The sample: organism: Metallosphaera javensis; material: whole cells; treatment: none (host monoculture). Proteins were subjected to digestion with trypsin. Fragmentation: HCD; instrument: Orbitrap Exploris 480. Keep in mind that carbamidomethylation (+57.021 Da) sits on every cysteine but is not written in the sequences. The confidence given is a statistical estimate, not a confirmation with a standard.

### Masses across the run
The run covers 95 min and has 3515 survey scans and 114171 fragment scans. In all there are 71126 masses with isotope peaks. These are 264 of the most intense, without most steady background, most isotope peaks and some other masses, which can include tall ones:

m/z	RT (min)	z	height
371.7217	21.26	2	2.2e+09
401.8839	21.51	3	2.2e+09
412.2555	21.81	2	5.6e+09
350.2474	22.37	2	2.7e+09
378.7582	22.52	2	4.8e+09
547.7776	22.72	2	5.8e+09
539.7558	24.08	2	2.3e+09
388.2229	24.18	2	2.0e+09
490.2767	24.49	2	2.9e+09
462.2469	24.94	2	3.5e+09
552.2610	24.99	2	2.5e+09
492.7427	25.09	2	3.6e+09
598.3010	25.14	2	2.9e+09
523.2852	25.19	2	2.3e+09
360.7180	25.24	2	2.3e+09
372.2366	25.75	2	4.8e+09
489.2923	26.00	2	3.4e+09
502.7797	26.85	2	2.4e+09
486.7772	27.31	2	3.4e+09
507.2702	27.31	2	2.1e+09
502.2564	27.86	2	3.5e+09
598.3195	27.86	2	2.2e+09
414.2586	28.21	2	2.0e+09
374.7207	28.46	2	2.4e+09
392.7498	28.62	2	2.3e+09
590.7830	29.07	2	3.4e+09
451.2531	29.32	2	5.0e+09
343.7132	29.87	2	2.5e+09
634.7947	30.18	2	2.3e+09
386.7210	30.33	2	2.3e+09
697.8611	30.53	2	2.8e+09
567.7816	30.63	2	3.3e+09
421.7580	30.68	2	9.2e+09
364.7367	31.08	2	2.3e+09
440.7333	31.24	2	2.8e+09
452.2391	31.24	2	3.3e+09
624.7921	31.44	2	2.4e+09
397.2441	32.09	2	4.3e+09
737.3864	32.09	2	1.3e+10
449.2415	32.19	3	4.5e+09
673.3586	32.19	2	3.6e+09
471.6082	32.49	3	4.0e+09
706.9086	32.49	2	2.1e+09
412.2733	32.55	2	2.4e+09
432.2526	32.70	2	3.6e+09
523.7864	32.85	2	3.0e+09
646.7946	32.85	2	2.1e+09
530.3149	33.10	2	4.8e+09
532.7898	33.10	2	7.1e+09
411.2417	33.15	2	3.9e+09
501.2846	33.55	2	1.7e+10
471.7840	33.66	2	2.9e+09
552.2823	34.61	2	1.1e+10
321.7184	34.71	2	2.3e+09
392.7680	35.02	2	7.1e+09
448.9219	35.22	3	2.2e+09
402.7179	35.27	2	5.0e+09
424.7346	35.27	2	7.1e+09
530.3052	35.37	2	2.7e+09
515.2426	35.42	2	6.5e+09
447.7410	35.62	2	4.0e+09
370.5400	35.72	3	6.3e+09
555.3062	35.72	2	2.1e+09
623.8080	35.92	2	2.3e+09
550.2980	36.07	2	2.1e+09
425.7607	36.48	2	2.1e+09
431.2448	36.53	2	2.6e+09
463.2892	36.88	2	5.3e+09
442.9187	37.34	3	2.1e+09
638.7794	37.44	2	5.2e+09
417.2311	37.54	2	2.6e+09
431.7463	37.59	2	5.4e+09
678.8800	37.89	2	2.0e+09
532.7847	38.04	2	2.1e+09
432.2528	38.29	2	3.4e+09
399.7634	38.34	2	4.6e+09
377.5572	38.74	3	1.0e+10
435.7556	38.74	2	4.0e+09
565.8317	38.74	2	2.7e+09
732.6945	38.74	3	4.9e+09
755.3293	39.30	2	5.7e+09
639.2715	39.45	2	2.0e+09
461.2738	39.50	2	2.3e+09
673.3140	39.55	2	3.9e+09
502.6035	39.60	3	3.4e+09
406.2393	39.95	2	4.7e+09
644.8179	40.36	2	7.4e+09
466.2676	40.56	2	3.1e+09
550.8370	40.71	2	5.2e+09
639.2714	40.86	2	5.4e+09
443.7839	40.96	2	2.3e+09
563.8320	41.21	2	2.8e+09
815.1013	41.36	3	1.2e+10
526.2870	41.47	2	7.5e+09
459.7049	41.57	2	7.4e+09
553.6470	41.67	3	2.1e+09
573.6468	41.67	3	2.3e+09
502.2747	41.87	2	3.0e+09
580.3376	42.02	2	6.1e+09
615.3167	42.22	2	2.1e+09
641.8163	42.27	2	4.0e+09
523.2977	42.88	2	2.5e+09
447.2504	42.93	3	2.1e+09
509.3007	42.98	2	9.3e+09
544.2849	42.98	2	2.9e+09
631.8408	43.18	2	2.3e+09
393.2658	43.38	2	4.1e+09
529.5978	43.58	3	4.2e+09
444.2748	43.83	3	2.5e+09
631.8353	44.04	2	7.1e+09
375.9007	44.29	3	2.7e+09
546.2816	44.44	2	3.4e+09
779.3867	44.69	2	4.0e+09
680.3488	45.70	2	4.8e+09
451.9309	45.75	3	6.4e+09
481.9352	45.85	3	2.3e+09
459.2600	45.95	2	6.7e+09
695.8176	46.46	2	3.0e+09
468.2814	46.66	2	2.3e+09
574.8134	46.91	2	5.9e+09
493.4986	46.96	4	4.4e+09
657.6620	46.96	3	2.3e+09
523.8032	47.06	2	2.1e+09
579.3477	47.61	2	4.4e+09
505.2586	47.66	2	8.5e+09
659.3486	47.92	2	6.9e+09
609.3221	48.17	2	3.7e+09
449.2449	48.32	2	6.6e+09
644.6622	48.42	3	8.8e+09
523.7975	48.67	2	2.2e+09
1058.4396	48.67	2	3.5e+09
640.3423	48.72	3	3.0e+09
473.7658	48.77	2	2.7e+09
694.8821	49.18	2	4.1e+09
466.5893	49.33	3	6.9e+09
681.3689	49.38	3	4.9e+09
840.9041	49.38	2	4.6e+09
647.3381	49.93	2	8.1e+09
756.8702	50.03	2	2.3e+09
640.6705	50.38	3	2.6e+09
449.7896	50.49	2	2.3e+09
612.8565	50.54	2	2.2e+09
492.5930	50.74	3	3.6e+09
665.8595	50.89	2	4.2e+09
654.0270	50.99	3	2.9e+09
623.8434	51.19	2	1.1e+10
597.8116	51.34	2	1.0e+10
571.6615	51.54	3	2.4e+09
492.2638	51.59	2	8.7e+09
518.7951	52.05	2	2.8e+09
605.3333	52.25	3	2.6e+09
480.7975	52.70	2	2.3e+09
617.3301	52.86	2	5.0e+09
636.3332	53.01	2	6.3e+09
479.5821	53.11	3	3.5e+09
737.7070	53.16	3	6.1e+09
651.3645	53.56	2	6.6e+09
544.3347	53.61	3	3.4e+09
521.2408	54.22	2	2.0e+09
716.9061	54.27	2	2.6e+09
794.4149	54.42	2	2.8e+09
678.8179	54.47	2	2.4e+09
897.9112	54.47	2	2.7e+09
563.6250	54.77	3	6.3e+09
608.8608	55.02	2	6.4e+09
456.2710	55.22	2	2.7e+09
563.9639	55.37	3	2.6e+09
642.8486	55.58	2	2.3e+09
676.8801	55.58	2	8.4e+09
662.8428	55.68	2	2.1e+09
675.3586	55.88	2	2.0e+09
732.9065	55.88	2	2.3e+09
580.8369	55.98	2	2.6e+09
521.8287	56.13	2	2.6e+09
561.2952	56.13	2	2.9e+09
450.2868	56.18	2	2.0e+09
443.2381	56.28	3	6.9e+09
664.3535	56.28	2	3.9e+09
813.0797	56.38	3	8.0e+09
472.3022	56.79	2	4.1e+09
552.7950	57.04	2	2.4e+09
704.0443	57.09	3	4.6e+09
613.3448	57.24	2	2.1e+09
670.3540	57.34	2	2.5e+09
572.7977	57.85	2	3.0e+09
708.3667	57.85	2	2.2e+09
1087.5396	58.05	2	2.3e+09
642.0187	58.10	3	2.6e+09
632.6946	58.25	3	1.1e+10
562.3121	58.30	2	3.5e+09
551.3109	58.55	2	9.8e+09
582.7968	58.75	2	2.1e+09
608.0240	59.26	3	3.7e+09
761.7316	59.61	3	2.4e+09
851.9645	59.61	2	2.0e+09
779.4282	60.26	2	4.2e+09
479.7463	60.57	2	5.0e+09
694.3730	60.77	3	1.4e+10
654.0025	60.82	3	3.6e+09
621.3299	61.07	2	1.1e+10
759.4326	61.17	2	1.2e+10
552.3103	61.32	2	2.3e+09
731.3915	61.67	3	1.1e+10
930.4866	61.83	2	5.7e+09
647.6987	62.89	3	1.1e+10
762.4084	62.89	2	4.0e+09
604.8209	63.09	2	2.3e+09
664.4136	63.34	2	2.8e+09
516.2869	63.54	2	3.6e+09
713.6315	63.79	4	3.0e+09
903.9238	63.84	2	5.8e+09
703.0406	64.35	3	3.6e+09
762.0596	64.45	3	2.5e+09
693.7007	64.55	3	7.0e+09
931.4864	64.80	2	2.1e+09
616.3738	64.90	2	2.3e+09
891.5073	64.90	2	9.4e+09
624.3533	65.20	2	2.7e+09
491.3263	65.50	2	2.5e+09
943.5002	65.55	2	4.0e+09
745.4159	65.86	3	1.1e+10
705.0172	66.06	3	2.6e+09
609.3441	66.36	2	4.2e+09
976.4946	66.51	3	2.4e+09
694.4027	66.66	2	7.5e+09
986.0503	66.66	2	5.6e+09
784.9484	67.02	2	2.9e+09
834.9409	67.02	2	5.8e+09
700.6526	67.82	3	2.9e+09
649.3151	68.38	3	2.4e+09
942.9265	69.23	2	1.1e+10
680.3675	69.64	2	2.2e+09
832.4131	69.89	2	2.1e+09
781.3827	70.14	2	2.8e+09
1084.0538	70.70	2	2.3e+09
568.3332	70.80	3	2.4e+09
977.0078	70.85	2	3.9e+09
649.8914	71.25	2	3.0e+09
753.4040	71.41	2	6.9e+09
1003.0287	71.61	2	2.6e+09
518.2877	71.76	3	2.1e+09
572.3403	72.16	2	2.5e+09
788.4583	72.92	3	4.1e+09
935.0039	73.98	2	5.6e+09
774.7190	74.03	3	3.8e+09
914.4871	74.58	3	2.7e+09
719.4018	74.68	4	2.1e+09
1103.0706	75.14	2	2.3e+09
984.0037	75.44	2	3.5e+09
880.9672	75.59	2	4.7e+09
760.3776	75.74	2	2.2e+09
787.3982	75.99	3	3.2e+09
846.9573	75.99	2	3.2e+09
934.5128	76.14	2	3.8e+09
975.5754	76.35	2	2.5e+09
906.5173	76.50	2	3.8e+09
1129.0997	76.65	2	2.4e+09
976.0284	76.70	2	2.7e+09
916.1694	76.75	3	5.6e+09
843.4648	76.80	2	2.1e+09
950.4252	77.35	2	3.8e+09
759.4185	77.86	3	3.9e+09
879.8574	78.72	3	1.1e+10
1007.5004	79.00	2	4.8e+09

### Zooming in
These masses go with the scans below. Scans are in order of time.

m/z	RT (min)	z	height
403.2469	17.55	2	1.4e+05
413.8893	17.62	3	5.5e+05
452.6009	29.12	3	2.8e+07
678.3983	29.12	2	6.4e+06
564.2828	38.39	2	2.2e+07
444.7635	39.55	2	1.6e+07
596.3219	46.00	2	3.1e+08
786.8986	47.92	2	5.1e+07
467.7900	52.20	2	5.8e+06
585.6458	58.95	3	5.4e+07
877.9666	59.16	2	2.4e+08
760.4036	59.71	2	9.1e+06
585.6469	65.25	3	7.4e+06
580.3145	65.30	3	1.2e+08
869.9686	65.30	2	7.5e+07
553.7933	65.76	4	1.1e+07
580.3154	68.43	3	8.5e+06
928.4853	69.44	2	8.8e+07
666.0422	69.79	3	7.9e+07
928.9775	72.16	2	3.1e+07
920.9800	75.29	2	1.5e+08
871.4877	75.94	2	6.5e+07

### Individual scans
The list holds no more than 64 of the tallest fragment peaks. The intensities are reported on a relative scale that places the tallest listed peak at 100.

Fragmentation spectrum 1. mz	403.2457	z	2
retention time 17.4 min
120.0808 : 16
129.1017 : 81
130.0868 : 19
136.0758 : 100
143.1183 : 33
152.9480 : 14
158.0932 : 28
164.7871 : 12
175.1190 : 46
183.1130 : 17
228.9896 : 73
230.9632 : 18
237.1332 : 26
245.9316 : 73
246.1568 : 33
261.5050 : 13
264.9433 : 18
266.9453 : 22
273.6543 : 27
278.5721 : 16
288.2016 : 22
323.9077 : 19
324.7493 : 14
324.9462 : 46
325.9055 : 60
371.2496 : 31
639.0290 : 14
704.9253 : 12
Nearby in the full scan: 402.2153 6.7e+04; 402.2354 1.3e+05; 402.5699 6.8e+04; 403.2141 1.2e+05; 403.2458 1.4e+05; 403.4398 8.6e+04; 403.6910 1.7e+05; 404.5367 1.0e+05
Peak identities: nothing assigned
Sequence: unknown

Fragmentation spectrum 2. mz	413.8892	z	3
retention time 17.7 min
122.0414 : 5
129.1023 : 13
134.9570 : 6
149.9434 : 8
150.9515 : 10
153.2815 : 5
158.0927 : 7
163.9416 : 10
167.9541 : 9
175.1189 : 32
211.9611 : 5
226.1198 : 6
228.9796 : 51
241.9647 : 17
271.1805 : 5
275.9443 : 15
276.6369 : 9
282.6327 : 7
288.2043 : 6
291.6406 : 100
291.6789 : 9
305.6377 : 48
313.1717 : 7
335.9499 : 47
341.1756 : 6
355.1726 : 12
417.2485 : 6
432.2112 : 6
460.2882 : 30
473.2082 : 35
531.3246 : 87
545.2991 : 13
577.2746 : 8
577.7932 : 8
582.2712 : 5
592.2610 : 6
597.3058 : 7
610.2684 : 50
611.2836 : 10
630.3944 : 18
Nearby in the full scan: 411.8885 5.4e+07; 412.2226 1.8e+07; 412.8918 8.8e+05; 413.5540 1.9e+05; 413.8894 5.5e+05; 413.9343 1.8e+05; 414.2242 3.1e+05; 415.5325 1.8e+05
Peak identities: 175.1189 [y1], 288.2043 [y2], 460.2882 [y4], 531.3246 [y5], 630.3944 [y6], 473.2082 [b4], 610.2684 [b5], 305.6377 [b5^2+], 355.1726 [b6^2+], 158.0927 [y1-17], 592.2610 [b5-18], 432.2112 [b8-18^2+], 582.2712 [a5]
Sequence: SRNDHVATALR [99%]

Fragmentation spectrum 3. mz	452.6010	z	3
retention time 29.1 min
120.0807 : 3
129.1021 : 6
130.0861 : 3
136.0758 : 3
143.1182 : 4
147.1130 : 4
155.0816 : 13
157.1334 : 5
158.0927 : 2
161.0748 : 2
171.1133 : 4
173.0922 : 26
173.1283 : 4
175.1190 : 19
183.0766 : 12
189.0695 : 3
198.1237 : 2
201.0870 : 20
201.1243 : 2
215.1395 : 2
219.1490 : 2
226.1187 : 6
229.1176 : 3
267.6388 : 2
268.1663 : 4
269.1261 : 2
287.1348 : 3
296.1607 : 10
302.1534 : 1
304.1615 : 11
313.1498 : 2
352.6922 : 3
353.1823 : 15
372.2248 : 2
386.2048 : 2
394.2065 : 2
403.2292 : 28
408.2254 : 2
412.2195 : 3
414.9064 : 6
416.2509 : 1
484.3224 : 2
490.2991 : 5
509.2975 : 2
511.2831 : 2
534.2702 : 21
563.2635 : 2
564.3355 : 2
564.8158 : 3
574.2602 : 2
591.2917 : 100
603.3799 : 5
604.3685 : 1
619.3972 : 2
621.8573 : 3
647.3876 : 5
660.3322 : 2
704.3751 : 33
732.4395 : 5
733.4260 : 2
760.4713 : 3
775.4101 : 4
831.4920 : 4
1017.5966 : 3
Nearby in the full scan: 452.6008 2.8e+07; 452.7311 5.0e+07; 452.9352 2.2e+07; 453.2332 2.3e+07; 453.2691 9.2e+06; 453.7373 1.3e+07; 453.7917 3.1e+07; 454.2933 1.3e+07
Peak identities: 147.1130 [y1], 490.2991 [y4], 603.3799 [y5], 831.4920 [y7], 416.2509 [y7^2+], 1017.5966 [y9], 509.2975 [y9^2+], 621.8573 [y11^2+], 414.9064 [y11^3+], 129.1021 [y1-18], 130.0861 [y1-17], 564.8158 [y10-17^2+], 408.2254 [b4-18]
Sequence: IPQSVVELSK[Methyl]NK [35%]; or none of these [65%]

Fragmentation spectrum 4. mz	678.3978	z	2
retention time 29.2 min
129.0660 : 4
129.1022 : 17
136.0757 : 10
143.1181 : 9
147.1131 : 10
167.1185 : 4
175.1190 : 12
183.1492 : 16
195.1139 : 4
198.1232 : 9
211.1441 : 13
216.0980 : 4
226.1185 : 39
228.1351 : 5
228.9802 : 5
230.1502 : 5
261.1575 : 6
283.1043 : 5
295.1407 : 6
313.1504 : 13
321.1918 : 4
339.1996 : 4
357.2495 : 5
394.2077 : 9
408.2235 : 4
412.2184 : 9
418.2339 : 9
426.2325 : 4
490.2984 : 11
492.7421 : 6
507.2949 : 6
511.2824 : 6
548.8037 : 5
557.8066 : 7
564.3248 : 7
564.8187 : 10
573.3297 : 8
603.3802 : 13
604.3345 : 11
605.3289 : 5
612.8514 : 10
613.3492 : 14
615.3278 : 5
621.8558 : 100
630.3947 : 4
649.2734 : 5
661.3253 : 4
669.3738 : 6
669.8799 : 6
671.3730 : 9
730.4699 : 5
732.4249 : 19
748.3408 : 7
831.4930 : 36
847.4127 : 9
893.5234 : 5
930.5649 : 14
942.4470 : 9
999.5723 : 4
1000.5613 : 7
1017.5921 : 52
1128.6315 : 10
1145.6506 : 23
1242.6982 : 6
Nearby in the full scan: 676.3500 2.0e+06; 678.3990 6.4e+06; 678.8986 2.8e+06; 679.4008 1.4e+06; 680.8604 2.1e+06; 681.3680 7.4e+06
Peak identities: 147.1131 [y1], 261.1575 [y2], 490.2984 [y4], 603.3802 [y5], 732.4249 [y6], 831.4930 [y7], 930.5649 [y8], 1017.5921 [y9], 1145.6506 [y10], 573.3297 [y10^2+], 1242.6982 [y11], 621.8558 [y11^2+], 211.1441 [b2], 339.1996 [b3], 426.2325 [b4], 129.1022 [y1-18], 1000.5613 [y9-17], 1128.6315 [y10-17], 564.3248 [y10-18^2+], 564.8187 [y10-17^2+], 612.8514 [y11-18^2+], 321.1918 [b3-18], 408.2235 [b4-18], 507.2949 [b5-18], 183.1492 [a2], 669.8799 [parent-17^2+], 198.1232 [internal-PQ-28], 216.0980 [internal-QS], 226.1185 [internal-PQ], 230.1502 [internal-SK[Methyl]], 295.1407 [internal-PQS-18], 313.1504 [internal-PQS], 412.2184 [internal-PQSV], 613.3492 [y11-18^2+ 13C]
Sequence: IPQSVVELSK[Methyl]NK [85%]; or none of these [15%]

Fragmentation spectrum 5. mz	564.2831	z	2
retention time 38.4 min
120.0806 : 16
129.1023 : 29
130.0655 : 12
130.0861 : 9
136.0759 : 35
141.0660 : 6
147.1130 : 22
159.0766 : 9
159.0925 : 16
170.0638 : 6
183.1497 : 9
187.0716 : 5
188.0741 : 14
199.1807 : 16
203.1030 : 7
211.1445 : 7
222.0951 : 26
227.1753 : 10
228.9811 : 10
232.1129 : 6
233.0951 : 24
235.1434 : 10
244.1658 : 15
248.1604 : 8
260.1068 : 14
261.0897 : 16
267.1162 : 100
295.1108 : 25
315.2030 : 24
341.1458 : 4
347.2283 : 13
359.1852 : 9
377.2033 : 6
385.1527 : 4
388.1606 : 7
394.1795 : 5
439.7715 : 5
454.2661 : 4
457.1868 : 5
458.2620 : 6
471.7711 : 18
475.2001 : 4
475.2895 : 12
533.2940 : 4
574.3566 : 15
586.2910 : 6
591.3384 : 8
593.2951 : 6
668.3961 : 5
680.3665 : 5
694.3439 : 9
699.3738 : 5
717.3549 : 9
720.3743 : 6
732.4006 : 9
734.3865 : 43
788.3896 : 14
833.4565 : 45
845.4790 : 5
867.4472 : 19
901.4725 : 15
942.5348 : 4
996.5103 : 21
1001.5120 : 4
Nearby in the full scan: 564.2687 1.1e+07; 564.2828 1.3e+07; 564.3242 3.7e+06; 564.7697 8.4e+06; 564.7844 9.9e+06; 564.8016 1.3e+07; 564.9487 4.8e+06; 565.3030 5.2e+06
Peak identities: 147.1130 [y1], 347.2283 [y3], 475.2895 [y4], 574.3566 [y5], 734.3865 [y6], 833.4565 [y7], 996.5103 [y8], 295.1108 [b2], 394.1795 [b3], 129.1023 [y1-18], 130.0861 [y1-17], 458.2620 [y4-17], 717.3549 [y6-17], 359.1852 [y6-17^2+], 267.1162 [a2], 232.1129 [internal-VC-28], 260.1068 [internal-VC], 475.2001 [internal-CVQS], 136.0759 [immonium Y]
Sequence: MYVCVQSLK [99%]
Looks chimeric with: MEFETIETK [z=2] - 248.1604 [y2], 261.0897 [b2], 377.2033 [y3], 591.3384 [y5], 720.3743 [y6], 867.4472 [y7]

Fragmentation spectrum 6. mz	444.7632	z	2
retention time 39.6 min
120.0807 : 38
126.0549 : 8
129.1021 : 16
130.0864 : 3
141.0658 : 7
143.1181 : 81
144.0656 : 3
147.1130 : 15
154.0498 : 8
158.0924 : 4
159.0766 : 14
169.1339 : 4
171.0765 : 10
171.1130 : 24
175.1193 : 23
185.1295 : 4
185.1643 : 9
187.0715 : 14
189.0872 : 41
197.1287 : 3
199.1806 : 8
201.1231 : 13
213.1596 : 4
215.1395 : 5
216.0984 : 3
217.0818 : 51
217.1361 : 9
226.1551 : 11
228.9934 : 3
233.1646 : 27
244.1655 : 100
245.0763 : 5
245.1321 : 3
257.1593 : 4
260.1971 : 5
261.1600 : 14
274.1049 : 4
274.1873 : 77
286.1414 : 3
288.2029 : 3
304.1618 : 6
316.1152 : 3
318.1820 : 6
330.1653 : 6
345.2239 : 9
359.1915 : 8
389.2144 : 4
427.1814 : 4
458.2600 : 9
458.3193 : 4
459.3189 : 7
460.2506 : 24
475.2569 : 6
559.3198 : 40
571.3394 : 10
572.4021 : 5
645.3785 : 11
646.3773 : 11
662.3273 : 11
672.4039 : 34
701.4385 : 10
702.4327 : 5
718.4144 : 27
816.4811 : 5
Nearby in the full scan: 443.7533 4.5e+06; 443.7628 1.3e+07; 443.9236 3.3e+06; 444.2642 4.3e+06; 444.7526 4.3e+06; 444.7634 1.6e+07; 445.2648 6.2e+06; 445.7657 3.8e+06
Peak identities: 147.1130 [y1], 244.1655 [y2], 359.1915 [y3], 458.2600 [y4], 571.3394 [y5], 718.4144 [y6], 171.1130 [b2], 318.1820 [b3], 129.1021 [y1-18], 130.0864 [y1-17], 226.1551 [y2-18], 143.1181 [a2], 475.2569 [internal-FIVD], 120.0807 [immonium F]
Sequence: AVFIVDPK [99%]

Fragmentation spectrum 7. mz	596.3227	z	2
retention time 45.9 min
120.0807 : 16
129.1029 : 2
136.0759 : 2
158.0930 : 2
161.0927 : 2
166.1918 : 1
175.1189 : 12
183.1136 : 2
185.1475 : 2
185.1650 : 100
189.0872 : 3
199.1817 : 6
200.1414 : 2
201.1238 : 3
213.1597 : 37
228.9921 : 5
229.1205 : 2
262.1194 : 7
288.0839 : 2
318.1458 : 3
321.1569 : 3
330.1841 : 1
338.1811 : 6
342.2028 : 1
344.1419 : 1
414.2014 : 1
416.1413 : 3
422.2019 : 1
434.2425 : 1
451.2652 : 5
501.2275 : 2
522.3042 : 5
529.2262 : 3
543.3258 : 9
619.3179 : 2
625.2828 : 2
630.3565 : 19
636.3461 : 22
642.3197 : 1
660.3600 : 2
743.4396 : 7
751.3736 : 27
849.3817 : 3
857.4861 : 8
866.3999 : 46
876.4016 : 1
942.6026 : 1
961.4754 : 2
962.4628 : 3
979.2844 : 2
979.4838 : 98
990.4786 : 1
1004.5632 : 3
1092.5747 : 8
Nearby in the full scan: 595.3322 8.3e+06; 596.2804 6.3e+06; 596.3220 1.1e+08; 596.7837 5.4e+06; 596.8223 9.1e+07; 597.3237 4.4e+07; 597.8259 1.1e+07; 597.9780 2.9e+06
Peak identities: 175.1189 [y1], 338.1811 [y2], 451.2652 [y3], 522.3042 [y4], 636.3461 [y5], 751.3736 [y6], 866.3999 [y7], 979.4838 [y8], 1092.5747 [y9], 213.1597 [b2], 158.0930 [y1-17], 321.1569 [y2-17], 434.2425 [y3-17], 619.3179 [y5-17], 849.3817 [y7-17], 961.4754 [y8-18], 962.4628 [y8-17], 185.1650 [a2], 201.1238 [internal-LD-28], 229.1205 [internal-LD], 342.2028 [internal-ILD], 414.2014 [internal-DNAL], 416.1413 [internal-DDNA], 136.0759 [immonium Y]
Sequence: VILDDNALYR [99%]

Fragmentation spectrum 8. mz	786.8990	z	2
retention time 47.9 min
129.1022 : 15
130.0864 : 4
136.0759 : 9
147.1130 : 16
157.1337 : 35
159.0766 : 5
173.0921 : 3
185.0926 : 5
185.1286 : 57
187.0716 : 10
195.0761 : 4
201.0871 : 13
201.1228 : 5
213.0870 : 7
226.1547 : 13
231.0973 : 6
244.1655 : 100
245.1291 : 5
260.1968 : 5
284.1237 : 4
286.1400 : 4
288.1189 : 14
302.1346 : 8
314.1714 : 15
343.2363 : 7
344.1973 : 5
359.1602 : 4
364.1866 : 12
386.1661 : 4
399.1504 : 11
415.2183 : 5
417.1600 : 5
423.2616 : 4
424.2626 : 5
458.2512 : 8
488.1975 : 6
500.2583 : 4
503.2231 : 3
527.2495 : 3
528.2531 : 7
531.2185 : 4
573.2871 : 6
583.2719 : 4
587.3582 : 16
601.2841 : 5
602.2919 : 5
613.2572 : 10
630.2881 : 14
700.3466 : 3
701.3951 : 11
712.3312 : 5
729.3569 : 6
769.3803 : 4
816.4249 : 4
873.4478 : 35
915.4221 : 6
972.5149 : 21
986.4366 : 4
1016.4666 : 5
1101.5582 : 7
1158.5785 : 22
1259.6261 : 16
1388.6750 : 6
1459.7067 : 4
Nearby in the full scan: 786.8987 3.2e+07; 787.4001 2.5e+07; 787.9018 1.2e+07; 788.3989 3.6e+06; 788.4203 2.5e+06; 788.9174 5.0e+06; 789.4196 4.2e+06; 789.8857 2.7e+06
Peak identities: 147.1130 [y1], 244.1655 [y2], 343.2363 [y3], 587.3582 [y5], 701.3951 [y6], 816.4249 [y7], 873.4478 [y8], 972.5149 [y9], 1101.5582 [y10], 1158.5785 [y11], 1259.6261 [y12], 1388.6750 [y13], 1459.7067 [y14], 185.1286 [b2], 314.1714 [b3], 415.2183 [b4], 601.2841 [b6], 700.3466 [b7], 986.4366 [b10], 129.1022 [y1-18], 130.0864 [y1-17], 226.1547 [y2-18], 583.2719 [b6-18], 157.1337 [a2], 573.2871 [a6], 159.0766 [internal-TG], 173.0921 [internal-AE-28], 187.0716 [internal-GE], 201.0871 [internal-AE], 213.0870 [internal-ET-18], 231.0973 [internal-ET], 245.1291 [internal-PF], 284.1237 [internal-AET-18], 286.1400 [internal-GEV], 288.1189 [internal-ETG], 302.1346 [internal-AET], 344.1973 [internal-PFV], 386.1661 [internal-VGDN], 417.1600 [internal-ETGE]
Sequence: IAETGEVGDNPFVPK [99%]

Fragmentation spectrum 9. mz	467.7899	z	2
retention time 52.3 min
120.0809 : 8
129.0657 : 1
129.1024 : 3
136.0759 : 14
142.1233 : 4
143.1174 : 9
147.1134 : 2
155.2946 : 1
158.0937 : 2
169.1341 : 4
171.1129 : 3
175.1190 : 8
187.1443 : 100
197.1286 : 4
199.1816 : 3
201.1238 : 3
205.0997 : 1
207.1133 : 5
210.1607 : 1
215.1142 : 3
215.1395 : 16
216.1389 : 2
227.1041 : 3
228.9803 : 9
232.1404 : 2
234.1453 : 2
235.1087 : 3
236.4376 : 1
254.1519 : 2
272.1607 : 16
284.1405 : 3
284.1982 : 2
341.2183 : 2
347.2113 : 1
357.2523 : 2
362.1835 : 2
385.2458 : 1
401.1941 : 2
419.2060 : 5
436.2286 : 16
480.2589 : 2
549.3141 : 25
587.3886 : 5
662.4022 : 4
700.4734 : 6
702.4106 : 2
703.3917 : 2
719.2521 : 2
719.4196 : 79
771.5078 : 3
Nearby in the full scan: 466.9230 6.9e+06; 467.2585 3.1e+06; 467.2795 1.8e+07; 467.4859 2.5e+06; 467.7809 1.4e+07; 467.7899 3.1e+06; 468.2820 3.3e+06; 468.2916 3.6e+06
Peak identities: nothing assigned
Sequence: unidentified
Seems to contain ions of: TIGIIGFGR [z=2] - 175.1190 [y1], 215.1395 [b2], 232.1404 [y2], 272.1607 [b3], 385.2458 [b4], 436.2286 [y4], 549.3141 [y5], 662.4022 [y6], 719.4196 [y7]

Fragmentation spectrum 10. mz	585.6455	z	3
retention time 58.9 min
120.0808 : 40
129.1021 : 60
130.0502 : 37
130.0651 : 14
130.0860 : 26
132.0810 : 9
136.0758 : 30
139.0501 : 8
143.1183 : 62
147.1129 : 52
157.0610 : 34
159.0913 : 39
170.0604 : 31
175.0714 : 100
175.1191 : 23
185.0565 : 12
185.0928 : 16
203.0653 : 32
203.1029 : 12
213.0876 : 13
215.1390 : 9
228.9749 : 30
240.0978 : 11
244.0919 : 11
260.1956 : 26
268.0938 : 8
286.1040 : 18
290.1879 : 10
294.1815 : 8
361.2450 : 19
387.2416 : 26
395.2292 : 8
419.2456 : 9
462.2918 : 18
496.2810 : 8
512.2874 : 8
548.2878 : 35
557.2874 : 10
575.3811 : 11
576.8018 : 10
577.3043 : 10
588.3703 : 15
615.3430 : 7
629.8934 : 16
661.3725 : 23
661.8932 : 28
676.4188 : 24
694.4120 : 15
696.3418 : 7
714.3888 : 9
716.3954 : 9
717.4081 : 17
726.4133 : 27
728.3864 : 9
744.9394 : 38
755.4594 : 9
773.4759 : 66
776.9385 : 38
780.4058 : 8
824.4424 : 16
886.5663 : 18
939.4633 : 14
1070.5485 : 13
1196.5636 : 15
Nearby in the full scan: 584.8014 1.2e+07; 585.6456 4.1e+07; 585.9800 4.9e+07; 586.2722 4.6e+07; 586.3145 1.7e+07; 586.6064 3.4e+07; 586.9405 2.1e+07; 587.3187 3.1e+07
Peak identities: 147.1129 [y1], 260.1956 [y2], 361.2450 [y3], 462.2918 [y4], 575.3811 [y5], 676.4188 [y6], 773.4759 [y7], 387.2416 [y7^2+], 886.5663 [y8], 129.1021 [y1-18], 130.0860 [y1-17], 755.4594 [y7-18], 120.0808 [immonium F]
Sequence: ESTEM[Oxidation]FKLPTLTTLK [99%]

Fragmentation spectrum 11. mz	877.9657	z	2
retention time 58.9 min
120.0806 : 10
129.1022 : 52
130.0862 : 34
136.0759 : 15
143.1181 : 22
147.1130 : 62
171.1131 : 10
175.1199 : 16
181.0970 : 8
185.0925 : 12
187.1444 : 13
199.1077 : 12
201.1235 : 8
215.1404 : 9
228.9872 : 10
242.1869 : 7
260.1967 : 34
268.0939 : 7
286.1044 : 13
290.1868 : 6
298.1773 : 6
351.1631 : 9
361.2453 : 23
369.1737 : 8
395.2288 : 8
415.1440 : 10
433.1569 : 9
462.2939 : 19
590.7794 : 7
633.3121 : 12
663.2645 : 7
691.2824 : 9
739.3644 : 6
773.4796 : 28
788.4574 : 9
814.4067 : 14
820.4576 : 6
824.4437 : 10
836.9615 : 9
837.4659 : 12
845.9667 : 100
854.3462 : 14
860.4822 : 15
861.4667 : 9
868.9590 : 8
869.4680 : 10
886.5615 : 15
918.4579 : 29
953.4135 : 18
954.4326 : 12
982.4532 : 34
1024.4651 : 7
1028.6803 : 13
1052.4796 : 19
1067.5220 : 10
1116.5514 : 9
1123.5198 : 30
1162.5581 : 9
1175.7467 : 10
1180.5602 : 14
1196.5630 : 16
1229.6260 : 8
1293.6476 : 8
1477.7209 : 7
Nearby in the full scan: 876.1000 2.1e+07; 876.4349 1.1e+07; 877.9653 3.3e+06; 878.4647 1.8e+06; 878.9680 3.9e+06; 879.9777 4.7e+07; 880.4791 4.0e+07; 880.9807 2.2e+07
Same neutral mass as scan 10, in a different charge state and at about the same time. Shared peaks include scan 10's y1, y2, y3, y4, y7 and y8.
Peak identities: 147.1130 [y1], 260.1967 [y2], 361.2453 [y3], 462.2939 [y4], 773.4796 [y7], 886.5615 [y8], 982.4532 [b8], 1180.5602 [b10], 590.7794 [b10^2+], 1293.6476 [b11], 129.1022 [y1-18], 130.0862 [y1-17], 242.1869 [y2-18], 918.4579 [b8-64], 1116.5514 [b10-64], 1162.5581 [b10-18], 1477.7209 [b13-18], 739.3644 [b13-18^2+], 845.9667 [parent-64^2+], 868.9590 [parent-18^2+], 120.0806 [immonium F], 869.4680 [parent-18^2+ 13C]
Sequence: ESTEM[Oxidation]FKLPTLTTLK [99%]

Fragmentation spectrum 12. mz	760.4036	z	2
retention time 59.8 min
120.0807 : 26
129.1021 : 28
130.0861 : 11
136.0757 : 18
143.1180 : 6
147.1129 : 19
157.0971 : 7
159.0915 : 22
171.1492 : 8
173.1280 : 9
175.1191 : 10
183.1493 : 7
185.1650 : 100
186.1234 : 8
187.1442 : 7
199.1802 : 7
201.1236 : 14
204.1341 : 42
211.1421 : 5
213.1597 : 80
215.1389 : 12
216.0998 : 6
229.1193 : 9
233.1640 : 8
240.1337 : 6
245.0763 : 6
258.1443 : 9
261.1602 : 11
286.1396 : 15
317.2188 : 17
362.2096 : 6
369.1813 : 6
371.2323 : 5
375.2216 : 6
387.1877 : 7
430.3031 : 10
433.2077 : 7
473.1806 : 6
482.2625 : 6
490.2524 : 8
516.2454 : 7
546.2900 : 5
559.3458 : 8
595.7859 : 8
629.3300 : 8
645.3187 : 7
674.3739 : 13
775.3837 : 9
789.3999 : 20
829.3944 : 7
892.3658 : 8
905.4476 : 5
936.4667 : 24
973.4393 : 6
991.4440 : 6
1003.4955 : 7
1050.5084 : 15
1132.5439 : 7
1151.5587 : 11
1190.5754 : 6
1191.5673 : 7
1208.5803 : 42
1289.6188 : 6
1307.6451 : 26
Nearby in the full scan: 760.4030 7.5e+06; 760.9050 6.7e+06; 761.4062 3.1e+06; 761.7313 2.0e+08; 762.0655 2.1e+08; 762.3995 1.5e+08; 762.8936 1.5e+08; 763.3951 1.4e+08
Peak identities: 147.1129 [y1], 204.1341 [y2], 317.2188 [y3], 430.3031 [y4], 559.3458 [y5], 674.3739 [y6], 789.3999 [y7], 936.4667 [y8], 1050.5084 [y9], 1151.5587 [y10], 1208.5803 [y11], 1307.6451 [y12], 213.1597 [b2], 129.1021 [y1-18], 130.0861 [y1-17], 186.1234 [y2-18], 1190.5754 [y11-18], 595.7859 [y11-18^2+], 645.3187 [y12-18^2+], 185.1650 [a2], 157.0971 [internal-VG], 216.0998 [internal-TN], 240.1337 [internal-VGT-18], 245.0763 [internal-DE], 258.1443 [internal-VGT], 120.0807 [immonium F]
Sequence: LVVGTNFDDELIGK [99%]

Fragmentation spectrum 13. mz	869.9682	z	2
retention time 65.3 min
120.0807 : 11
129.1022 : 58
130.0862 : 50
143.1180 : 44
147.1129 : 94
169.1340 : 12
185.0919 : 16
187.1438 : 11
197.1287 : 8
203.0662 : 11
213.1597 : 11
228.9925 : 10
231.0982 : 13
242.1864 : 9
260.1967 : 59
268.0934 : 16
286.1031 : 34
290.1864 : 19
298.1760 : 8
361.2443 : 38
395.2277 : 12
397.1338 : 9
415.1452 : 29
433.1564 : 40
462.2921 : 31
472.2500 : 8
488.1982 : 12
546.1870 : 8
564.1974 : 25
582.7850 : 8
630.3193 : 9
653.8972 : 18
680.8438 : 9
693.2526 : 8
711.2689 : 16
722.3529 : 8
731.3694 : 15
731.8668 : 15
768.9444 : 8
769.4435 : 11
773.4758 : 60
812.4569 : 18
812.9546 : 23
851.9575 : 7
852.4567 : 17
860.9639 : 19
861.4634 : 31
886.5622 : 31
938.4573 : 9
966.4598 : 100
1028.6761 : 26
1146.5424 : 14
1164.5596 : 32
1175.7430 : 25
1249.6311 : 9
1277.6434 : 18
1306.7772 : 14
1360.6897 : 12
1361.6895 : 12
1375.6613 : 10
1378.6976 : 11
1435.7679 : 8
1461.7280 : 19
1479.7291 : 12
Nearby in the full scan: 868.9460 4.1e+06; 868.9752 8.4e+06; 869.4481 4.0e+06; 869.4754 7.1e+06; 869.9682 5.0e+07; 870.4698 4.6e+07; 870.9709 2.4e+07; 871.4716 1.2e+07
Against scan 10, this peptide measures about 15.99 Da lighter. The peaks in common include that scan's y1, y2, y3, y4, y7 and y8.
Peak identities: 147.1129 [y1], 260.1967 [y2], 361.2443 [y3], 462.2921 [y4], 773.4758 [y7], 886.5622 [y8], 966.4598 [b8], 1164.5596 [b10], 582.7850 [b10^2+], 1277.6434 [b11], 1378.6976 [b12], 1479.7291 [b13], 129.1022 [y1-18], 130.0862 [y1-17], 242.1864 [y2-18], 1146.5424 [b10-18], 630.3193 [b11-18^2+], 1360.6897 [b12-18], 680.8438 [b12-18^2+], 1461.7280 [b13-18], 731.3694 [b13-18^2+], 731.8668 [b13-17^2+], 860.9639 [parent-18^2+], 231.0982 [internal-TE], 120.0807 [immonium F], 861.4634 [parent-18^2+ 13C], 1361.6895 [b12-18 13C]
Sequence: ESTEMFKLPTLTTLK [99%]

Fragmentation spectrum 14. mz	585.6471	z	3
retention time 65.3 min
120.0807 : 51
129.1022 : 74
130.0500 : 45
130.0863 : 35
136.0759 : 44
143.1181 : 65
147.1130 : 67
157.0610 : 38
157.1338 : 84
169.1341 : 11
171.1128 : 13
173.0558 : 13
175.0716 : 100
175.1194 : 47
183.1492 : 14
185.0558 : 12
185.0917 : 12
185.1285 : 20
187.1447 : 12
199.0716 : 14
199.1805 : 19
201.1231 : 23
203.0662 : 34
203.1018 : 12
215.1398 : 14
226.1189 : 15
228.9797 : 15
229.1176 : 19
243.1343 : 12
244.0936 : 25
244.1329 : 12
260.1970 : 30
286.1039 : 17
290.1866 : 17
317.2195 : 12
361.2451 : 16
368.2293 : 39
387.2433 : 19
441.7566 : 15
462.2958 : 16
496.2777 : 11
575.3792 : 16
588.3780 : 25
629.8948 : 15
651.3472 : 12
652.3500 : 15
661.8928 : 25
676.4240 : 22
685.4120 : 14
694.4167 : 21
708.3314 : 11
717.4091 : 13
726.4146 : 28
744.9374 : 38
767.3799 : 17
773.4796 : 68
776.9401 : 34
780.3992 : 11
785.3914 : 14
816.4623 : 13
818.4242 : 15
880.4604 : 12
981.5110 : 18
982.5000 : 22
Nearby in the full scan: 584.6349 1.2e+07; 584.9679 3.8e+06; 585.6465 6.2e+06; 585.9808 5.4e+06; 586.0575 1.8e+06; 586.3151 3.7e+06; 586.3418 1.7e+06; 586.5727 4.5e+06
The same neutral mass as scan 11, at another charge, but 6 min later. The peaks in common include that scan's y1, y2, y3, y4 and y7.
Peak identities: 147.1130 [y1], 260.1970 [y2], 361.2451 [y3], 462.2958 [y4], 575.3792 [y5], 676.4240 [y6], 773.4796 [y7], 387.2433 [y7^2+], 129.1022 [y1-18], 130.0863 [y1-17], 199.0716 [b2-18], 120.0807 [immonium F]
Sequence: ESTEM[Oxidation]FKLPTLTTLK [99%]

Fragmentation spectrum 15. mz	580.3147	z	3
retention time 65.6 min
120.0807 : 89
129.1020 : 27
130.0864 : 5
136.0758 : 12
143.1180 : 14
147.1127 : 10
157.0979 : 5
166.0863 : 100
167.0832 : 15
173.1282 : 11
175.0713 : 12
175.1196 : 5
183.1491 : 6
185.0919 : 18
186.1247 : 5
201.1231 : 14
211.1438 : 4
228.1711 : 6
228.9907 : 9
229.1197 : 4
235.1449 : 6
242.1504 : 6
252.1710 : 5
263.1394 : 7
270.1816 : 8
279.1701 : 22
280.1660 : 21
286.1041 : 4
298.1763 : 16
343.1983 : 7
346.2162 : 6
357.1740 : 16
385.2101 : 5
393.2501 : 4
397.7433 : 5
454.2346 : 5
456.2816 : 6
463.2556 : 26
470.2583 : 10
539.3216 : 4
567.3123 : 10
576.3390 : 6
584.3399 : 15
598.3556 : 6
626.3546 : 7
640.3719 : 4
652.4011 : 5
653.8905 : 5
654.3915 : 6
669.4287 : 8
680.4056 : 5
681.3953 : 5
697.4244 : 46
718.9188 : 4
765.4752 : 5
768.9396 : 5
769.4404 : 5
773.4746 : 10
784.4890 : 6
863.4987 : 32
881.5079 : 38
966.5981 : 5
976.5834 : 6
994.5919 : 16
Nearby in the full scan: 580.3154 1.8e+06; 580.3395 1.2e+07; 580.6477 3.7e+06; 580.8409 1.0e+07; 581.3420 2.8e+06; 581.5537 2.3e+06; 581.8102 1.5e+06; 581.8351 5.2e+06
Peak identities: 147.1127 [y1], 773.4746 [y7], 129.1020 [y1-18], 130.0864 [y1-17], 120.0807 [immonium F]
Sequence: ESTEMFKLPTLTTLK [60%]; or none of these [40%]

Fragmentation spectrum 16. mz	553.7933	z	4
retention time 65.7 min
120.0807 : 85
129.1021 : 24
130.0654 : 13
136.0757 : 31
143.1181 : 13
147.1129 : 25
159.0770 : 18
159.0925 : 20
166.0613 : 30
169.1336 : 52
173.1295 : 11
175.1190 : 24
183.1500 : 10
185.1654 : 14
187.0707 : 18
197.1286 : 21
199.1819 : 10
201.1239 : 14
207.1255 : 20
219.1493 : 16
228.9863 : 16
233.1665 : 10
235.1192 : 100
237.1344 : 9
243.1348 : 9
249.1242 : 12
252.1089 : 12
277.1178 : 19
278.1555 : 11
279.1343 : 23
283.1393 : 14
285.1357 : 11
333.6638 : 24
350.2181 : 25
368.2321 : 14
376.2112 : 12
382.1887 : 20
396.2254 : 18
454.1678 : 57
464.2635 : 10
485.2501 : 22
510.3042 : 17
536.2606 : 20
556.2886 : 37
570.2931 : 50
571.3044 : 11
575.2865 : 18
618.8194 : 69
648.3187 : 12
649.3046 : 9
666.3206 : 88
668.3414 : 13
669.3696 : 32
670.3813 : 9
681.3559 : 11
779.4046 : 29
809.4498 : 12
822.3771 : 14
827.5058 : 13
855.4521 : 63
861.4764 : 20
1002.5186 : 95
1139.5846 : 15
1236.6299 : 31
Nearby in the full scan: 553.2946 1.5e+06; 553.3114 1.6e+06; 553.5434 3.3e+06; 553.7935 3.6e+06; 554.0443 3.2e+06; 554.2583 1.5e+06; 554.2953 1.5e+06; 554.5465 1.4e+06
Peak identities: 175.1190 [y1], 485.2501 [y3], 556.2886 [y4], 669.3696 [y5], 855.4521 [y6], 1002.5186 [y7], 1139.5846 [y8], 570.2931 [y8^2+], 1236.6299 [y9], 618.8194 [y9^2+], 350.2181 [b3], 464.2635 [b4], 666.3206 [b6], 333.6638 [b6^2+], 779.4046 [b7], 185.1654 [a2], 169.1336 [internal-PV-28], 197.1286 [internal-PV], 207.1255 [internal-PH-28], 235.1192 [internal-PH], 237.1344 [internal-VH], 252.1089 [internal-HN], 285.1357 [internal-HF], 382.1887 [internal-PHF], 454.1678 [internal-HNSD], 120.0807 [immonium F], 136.0757 [immonium Y], 159.0925 [immonium W]
Sequence: LVHNSDLPVPHFWLAFYR isolated at M+1 [99%]

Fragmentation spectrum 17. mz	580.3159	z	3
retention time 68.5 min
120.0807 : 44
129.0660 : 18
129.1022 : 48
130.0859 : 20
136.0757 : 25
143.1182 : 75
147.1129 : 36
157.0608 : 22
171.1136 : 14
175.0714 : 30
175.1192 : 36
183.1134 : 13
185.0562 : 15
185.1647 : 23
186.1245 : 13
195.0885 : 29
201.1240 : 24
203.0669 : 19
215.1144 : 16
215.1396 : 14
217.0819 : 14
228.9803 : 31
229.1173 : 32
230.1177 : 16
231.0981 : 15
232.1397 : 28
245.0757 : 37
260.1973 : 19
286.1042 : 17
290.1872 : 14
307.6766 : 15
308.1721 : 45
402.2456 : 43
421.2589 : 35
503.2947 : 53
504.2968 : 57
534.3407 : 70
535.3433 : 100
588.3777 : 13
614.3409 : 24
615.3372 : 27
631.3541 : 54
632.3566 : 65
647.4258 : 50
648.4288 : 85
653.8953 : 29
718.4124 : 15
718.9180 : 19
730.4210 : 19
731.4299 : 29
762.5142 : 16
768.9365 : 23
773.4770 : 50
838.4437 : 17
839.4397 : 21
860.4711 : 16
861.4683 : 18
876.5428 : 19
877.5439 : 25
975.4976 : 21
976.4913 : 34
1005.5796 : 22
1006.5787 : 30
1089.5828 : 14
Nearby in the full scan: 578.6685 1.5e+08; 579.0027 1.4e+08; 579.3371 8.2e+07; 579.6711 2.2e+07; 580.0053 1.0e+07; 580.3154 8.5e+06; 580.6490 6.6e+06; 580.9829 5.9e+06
The same neutral mass as scan 13, at another charge, but 3 min later. The peaks in common include that scan's y1, y2 and y7.
Peak identities: 147.1129 [y1], 260.1973 [y2], 773.4770 [y7], 217.0819 [b2], 129.1022 [y1-18], 130.0859 [y1-17], 120.0807 [immonium F]
Sequence: ESTEMFKLPTLTTLK [90%]

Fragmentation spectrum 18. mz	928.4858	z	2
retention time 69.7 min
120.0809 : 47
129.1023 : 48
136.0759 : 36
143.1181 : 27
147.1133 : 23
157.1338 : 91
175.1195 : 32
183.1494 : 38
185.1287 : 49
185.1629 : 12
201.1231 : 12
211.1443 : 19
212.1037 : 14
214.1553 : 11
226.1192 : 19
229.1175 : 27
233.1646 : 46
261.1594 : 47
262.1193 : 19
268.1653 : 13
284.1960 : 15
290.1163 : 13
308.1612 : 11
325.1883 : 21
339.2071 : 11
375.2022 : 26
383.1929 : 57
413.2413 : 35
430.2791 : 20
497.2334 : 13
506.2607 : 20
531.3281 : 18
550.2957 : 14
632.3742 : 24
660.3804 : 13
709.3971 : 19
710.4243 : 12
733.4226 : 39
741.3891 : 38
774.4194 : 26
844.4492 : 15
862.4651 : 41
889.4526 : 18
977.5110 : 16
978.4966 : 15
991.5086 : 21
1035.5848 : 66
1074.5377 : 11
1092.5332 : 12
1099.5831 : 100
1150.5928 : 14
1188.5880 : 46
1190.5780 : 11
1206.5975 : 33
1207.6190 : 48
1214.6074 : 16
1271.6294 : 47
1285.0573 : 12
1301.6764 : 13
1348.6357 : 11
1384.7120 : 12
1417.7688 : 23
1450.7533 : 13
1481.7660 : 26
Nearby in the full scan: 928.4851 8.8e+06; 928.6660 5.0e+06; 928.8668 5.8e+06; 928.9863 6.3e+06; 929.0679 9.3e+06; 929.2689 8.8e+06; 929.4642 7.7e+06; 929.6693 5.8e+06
Peak identities: 147.1133 [y1], 660.3804 [y6], 774.4194 [y7], 889.4526 [y8], 1099.5831 [y10], 550.2957 [y10^2+], 1214.6074 [y11], 1271.6294 [y12], 1384.7120 [y13], 1481.7660 [y14], 741.3891 [y14^2+], 261.1594 [b2], 375.2022 [b3], 129.1023 [y1-18], 710.4243 [y7-64], 1035.5848 [y10-64], 1417.7688 [y14-64], 233.1646 [a2], 268.1653 [internal-PLG], 325.1883 [internal-NPL], 383.1929 [internal-PLGD], 497.2334 [internal-PLDNG], 120.0809 [immonium F]
Sequence: IFNPLGDPLDNGPM[Oxidation]VIK [99%]

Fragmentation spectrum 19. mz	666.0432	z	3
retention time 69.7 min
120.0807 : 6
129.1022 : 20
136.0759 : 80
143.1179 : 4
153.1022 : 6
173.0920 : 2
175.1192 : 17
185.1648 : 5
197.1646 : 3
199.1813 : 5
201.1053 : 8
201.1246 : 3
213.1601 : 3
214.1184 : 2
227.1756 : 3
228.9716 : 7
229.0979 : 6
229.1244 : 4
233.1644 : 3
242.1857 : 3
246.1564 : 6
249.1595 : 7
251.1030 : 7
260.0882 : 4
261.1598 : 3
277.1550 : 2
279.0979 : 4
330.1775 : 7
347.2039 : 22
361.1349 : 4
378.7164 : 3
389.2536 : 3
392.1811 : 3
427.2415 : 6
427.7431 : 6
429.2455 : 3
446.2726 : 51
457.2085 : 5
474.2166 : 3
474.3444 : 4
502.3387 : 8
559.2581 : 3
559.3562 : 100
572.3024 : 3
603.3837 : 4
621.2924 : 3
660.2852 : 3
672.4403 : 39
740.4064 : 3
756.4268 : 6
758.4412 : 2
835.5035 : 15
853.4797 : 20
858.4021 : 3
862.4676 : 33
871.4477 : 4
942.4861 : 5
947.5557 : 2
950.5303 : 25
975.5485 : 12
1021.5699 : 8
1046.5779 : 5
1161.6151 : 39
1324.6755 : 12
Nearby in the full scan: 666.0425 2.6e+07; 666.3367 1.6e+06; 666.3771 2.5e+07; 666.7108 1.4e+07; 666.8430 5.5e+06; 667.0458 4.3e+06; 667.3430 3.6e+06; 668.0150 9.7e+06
Peak identities: 175.1192 [y1], 246.1564 [y2], 347.2039 [y3], 446.2726 [y4], 559.3562 [y5], 672.4403 [y6], 835.5035 [y7], 950.5303 [y8], 1021.5699 [y9], 242.1857 [b2], 389.2536 [b3], 502.3387 [b4], 603.3837 [b5], 862.4676 [b8], 975.5485 [b9], 1161.6151 [b11], 1324.6755 [b12], 330.1775 [y3-17], 429.2455 [y4-17], 572.3024 [b11-18^2+], 474.3444 [a4], 947.5557 [a9], 173.0920 [internal-TA], 185.1648 [internal-IV-28], 199.1813 [internal-II-28], 201.1246 [internal-VT], 213.1601 [internal-IV], 227.1756 [internal-II], 233.1644 [internal-IF-28], 249.1595 [internal-YI-28], 251.1030 [internal-DY-28], 260.0882 [internal-SGD], 261.1598 [internal-IF], 277.1550 [internal-YI], 279.0979 [internal-DY], 361.1349 [internal-TSGD], 392.1811 [internal-DYI], 120.0807 [immonium F], 136.0759 [immonium Y]
Sequence: KIFITSGDLADYIIVTAR [99%]

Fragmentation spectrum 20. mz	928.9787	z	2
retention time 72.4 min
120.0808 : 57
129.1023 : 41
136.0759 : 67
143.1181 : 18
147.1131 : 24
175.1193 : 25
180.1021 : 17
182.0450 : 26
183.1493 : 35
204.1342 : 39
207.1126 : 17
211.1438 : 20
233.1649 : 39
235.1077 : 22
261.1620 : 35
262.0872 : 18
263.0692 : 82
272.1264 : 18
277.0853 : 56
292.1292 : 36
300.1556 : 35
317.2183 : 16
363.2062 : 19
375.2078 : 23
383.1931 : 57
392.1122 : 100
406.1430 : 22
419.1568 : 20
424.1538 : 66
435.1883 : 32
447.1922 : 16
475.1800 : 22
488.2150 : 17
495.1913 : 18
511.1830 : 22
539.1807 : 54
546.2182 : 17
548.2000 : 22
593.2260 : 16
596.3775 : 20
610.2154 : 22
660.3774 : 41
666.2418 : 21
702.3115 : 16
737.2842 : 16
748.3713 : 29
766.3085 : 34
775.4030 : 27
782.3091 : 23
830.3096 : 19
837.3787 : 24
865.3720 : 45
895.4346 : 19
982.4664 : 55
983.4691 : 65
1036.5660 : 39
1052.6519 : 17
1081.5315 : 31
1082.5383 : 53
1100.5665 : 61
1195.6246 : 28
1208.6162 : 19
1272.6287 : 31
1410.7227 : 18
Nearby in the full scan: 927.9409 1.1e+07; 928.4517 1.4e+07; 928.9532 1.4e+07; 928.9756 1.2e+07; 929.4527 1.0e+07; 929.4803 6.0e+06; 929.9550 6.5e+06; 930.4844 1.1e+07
Compared with scan 18, this peptide measures about 0.99 Da heavier. Recurring here: that scan's b2, b3, y1 and y6. Shifted by that mass: scan 18's y7 to 775.4030, y10 to 1100.5665, y12 to 1272.6287.
Peak identities: 147.1131 [y1], 660.3774 [y6], 775.4030 [y7], 1100.5665 [y10], 1272.6287 [y12], 261.1620 [b2], 375.2078 [b3], 1082.5383 [b10], 129.1023 [y1-18], 596.3775 [y6-64], 1036.5660 [y10-64], 1208.6162 [y12-64], 233.1649 [a2], 120.0808 [immonium F]
Sequence: IFNPLGDPLDN[Deamidated]GPM[Oxidation]VIK [75%]; or none of these [25%]

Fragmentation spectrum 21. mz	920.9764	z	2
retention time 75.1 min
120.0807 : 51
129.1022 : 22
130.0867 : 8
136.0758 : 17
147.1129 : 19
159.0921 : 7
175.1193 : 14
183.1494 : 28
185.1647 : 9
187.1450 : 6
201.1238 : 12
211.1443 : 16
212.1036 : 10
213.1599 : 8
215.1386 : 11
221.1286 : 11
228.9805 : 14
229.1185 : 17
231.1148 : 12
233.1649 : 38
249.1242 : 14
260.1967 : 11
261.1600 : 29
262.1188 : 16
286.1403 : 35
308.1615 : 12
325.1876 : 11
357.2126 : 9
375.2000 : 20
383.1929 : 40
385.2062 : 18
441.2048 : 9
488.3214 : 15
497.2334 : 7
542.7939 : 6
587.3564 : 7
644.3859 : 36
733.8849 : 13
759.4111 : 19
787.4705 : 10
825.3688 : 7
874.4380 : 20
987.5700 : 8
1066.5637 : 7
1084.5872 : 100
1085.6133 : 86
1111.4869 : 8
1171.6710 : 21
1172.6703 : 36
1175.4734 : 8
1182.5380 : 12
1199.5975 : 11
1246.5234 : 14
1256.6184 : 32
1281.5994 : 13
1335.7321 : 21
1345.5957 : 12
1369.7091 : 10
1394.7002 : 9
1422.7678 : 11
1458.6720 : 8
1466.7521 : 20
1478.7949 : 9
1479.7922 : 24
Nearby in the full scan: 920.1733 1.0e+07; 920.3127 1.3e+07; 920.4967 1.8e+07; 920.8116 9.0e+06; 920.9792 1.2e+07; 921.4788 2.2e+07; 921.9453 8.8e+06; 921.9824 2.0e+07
Against scan 18, the neutral mass is about 15.02 Da lighter. Shared peaks include that scan's b2, b3 and y1. Shifted by that mass, divided by the ion's charge: scan 18's y7 to 759.4111, y8 to 874.4380, y10 to 1084.5872, y10^2+ to 542.7939, y11 to 1199.5975.
Peak identities: 147.1129 [y1], 260.1967 [y2], 587.3564 [y5], 644.3859 [y6], 759.4111 [y7], 874.4380 [y8], 1084.5872 [y10], 542.7939 [y10^2+], 1199.5975 [y11], 1256.6184 [y12], 1369.7091 [y13], 1466.7521 [y14], 733.8849 [y14^2+], 261.1600 [b2], 375.2000 [b3], 129.1022 [y1-18], 130.0867 [y1-17], 1066.5637 [y10-18], 233.1649 [a2], 286.1403 [internal-LGD], 325.1876 [internal-NPL], 383.1929 [internal-PLGD], 120.0807 [immonium F]
Sequence: IFNPLGDPLDN[Deamidated]GPMVIK [99%]

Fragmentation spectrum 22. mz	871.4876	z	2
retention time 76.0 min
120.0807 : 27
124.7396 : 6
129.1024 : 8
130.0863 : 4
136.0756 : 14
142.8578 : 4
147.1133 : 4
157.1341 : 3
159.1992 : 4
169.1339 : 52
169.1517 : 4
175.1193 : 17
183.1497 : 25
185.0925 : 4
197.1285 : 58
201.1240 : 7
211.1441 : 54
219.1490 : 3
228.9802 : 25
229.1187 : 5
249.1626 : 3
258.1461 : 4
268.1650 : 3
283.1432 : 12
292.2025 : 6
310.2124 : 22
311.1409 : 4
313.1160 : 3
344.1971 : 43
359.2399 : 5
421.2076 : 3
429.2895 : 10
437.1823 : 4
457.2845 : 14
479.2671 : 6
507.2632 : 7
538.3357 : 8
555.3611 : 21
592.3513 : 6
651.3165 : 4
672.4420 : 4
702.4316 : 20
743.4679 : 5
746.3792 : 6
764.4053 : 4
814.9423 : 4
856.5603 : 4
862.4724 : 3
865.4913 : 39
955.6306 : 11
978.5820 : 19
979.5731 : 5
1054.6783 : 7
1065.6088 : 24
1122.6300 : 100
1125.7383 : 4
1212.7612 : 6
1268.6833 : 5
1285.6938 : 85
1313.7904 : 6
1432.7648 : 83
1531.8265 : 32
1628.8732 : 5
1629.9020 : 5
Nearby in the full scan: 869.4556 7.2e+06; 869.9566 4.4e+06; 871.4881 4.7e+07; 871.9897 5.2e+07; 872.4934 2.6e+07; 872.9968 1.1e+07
Peak identities: 175.1193 [y1], 359.2399 [y3], 555.3611 [y5], 702.4316 [y6], 865.4913 [y7], 978.5820 [y8], 1065.6088 [y9], 1122.6300 [y10], 1285.6938 [y11], 1432.7648 [y12], 1531.8265 [y13], 1628.8732 [y14], 814.9423 [y14^2+], 211.1441 [b2], 310.2124 [b3], 457.2845 [b4], 764.4053 [b7], 538.3357 [y5-17], 1268.6833 [y11-17], 292.2025 [b3-18], 746.3792 [b7-18], 183.1497 [a2], 429.2895 [a4], 862.4724 [parent-18^2+], 169.1339 [internal-PV-28], 197.1285 [internal-PV], 201.1240 [internal-SL], 258.1461 [internal-GSL], 268.1650 [internal-PVA], 283.1432 [internal-FY-28], 311.1409 [internal-FY], 344.1971 [internal-PVF], 421.2076 [internal-YGSL], 507.2632 [internal-PVFY], 651.3165 [internal-PVFYGS], 120.0807 [immonium F], 136.0756 [immonium Y]
Sequence: IPVFYGSLYFPVAIR [99%]

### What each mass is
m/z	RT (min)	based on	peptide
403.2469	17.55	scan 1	not assigned
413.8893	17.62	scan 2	SRNDHVATALR
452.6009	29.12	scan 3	IPQSVVELSK[Methyl]NK (only a guess)
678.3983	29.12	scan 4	IPQSVVELSK[Methyl]NK
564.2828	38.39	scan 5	MYVCVQSLK
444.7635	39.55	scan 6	AVFIVDPK
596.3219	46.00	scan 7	VILDDNALYR
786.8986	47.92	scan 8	IAETGEVGDNPFVPK
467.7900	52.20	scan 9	not assigned
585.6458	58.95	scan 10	ESTEM[Oxidation]FKLPTLTTLK
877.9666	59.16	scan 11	ESTEM[Oxidation]FKLPTLTTLK
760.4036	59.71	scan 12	LVVGTNFDDELIGK
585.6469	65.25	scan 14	ESTEM[Oxidation]FKLPTLTTLK
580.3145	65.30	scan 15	ESTEMFKLPTLTTLK (uncertain)
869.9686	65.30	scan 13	ESTEMFKLPTLTTLK
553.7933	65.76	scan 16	LVHNSDLPVPHFWLAFYR isolated at M+1
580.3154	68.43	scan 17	ESTEMFKLPTLTTLK
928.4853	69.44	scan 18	IFNPLGDPLDNGPM[Oxidation]VIK
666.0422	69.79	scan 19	KIFITSGDLADYIIVTAR
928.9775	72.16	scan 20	IFNPLGDPLDN[Deamidated]GPM[Oxidation]VIK (uncertain)
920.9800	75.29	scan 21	IFNPLGDPLDN[Deamidated]GPMVIK
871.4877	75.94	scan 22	IPVFYGSLYFPVAIR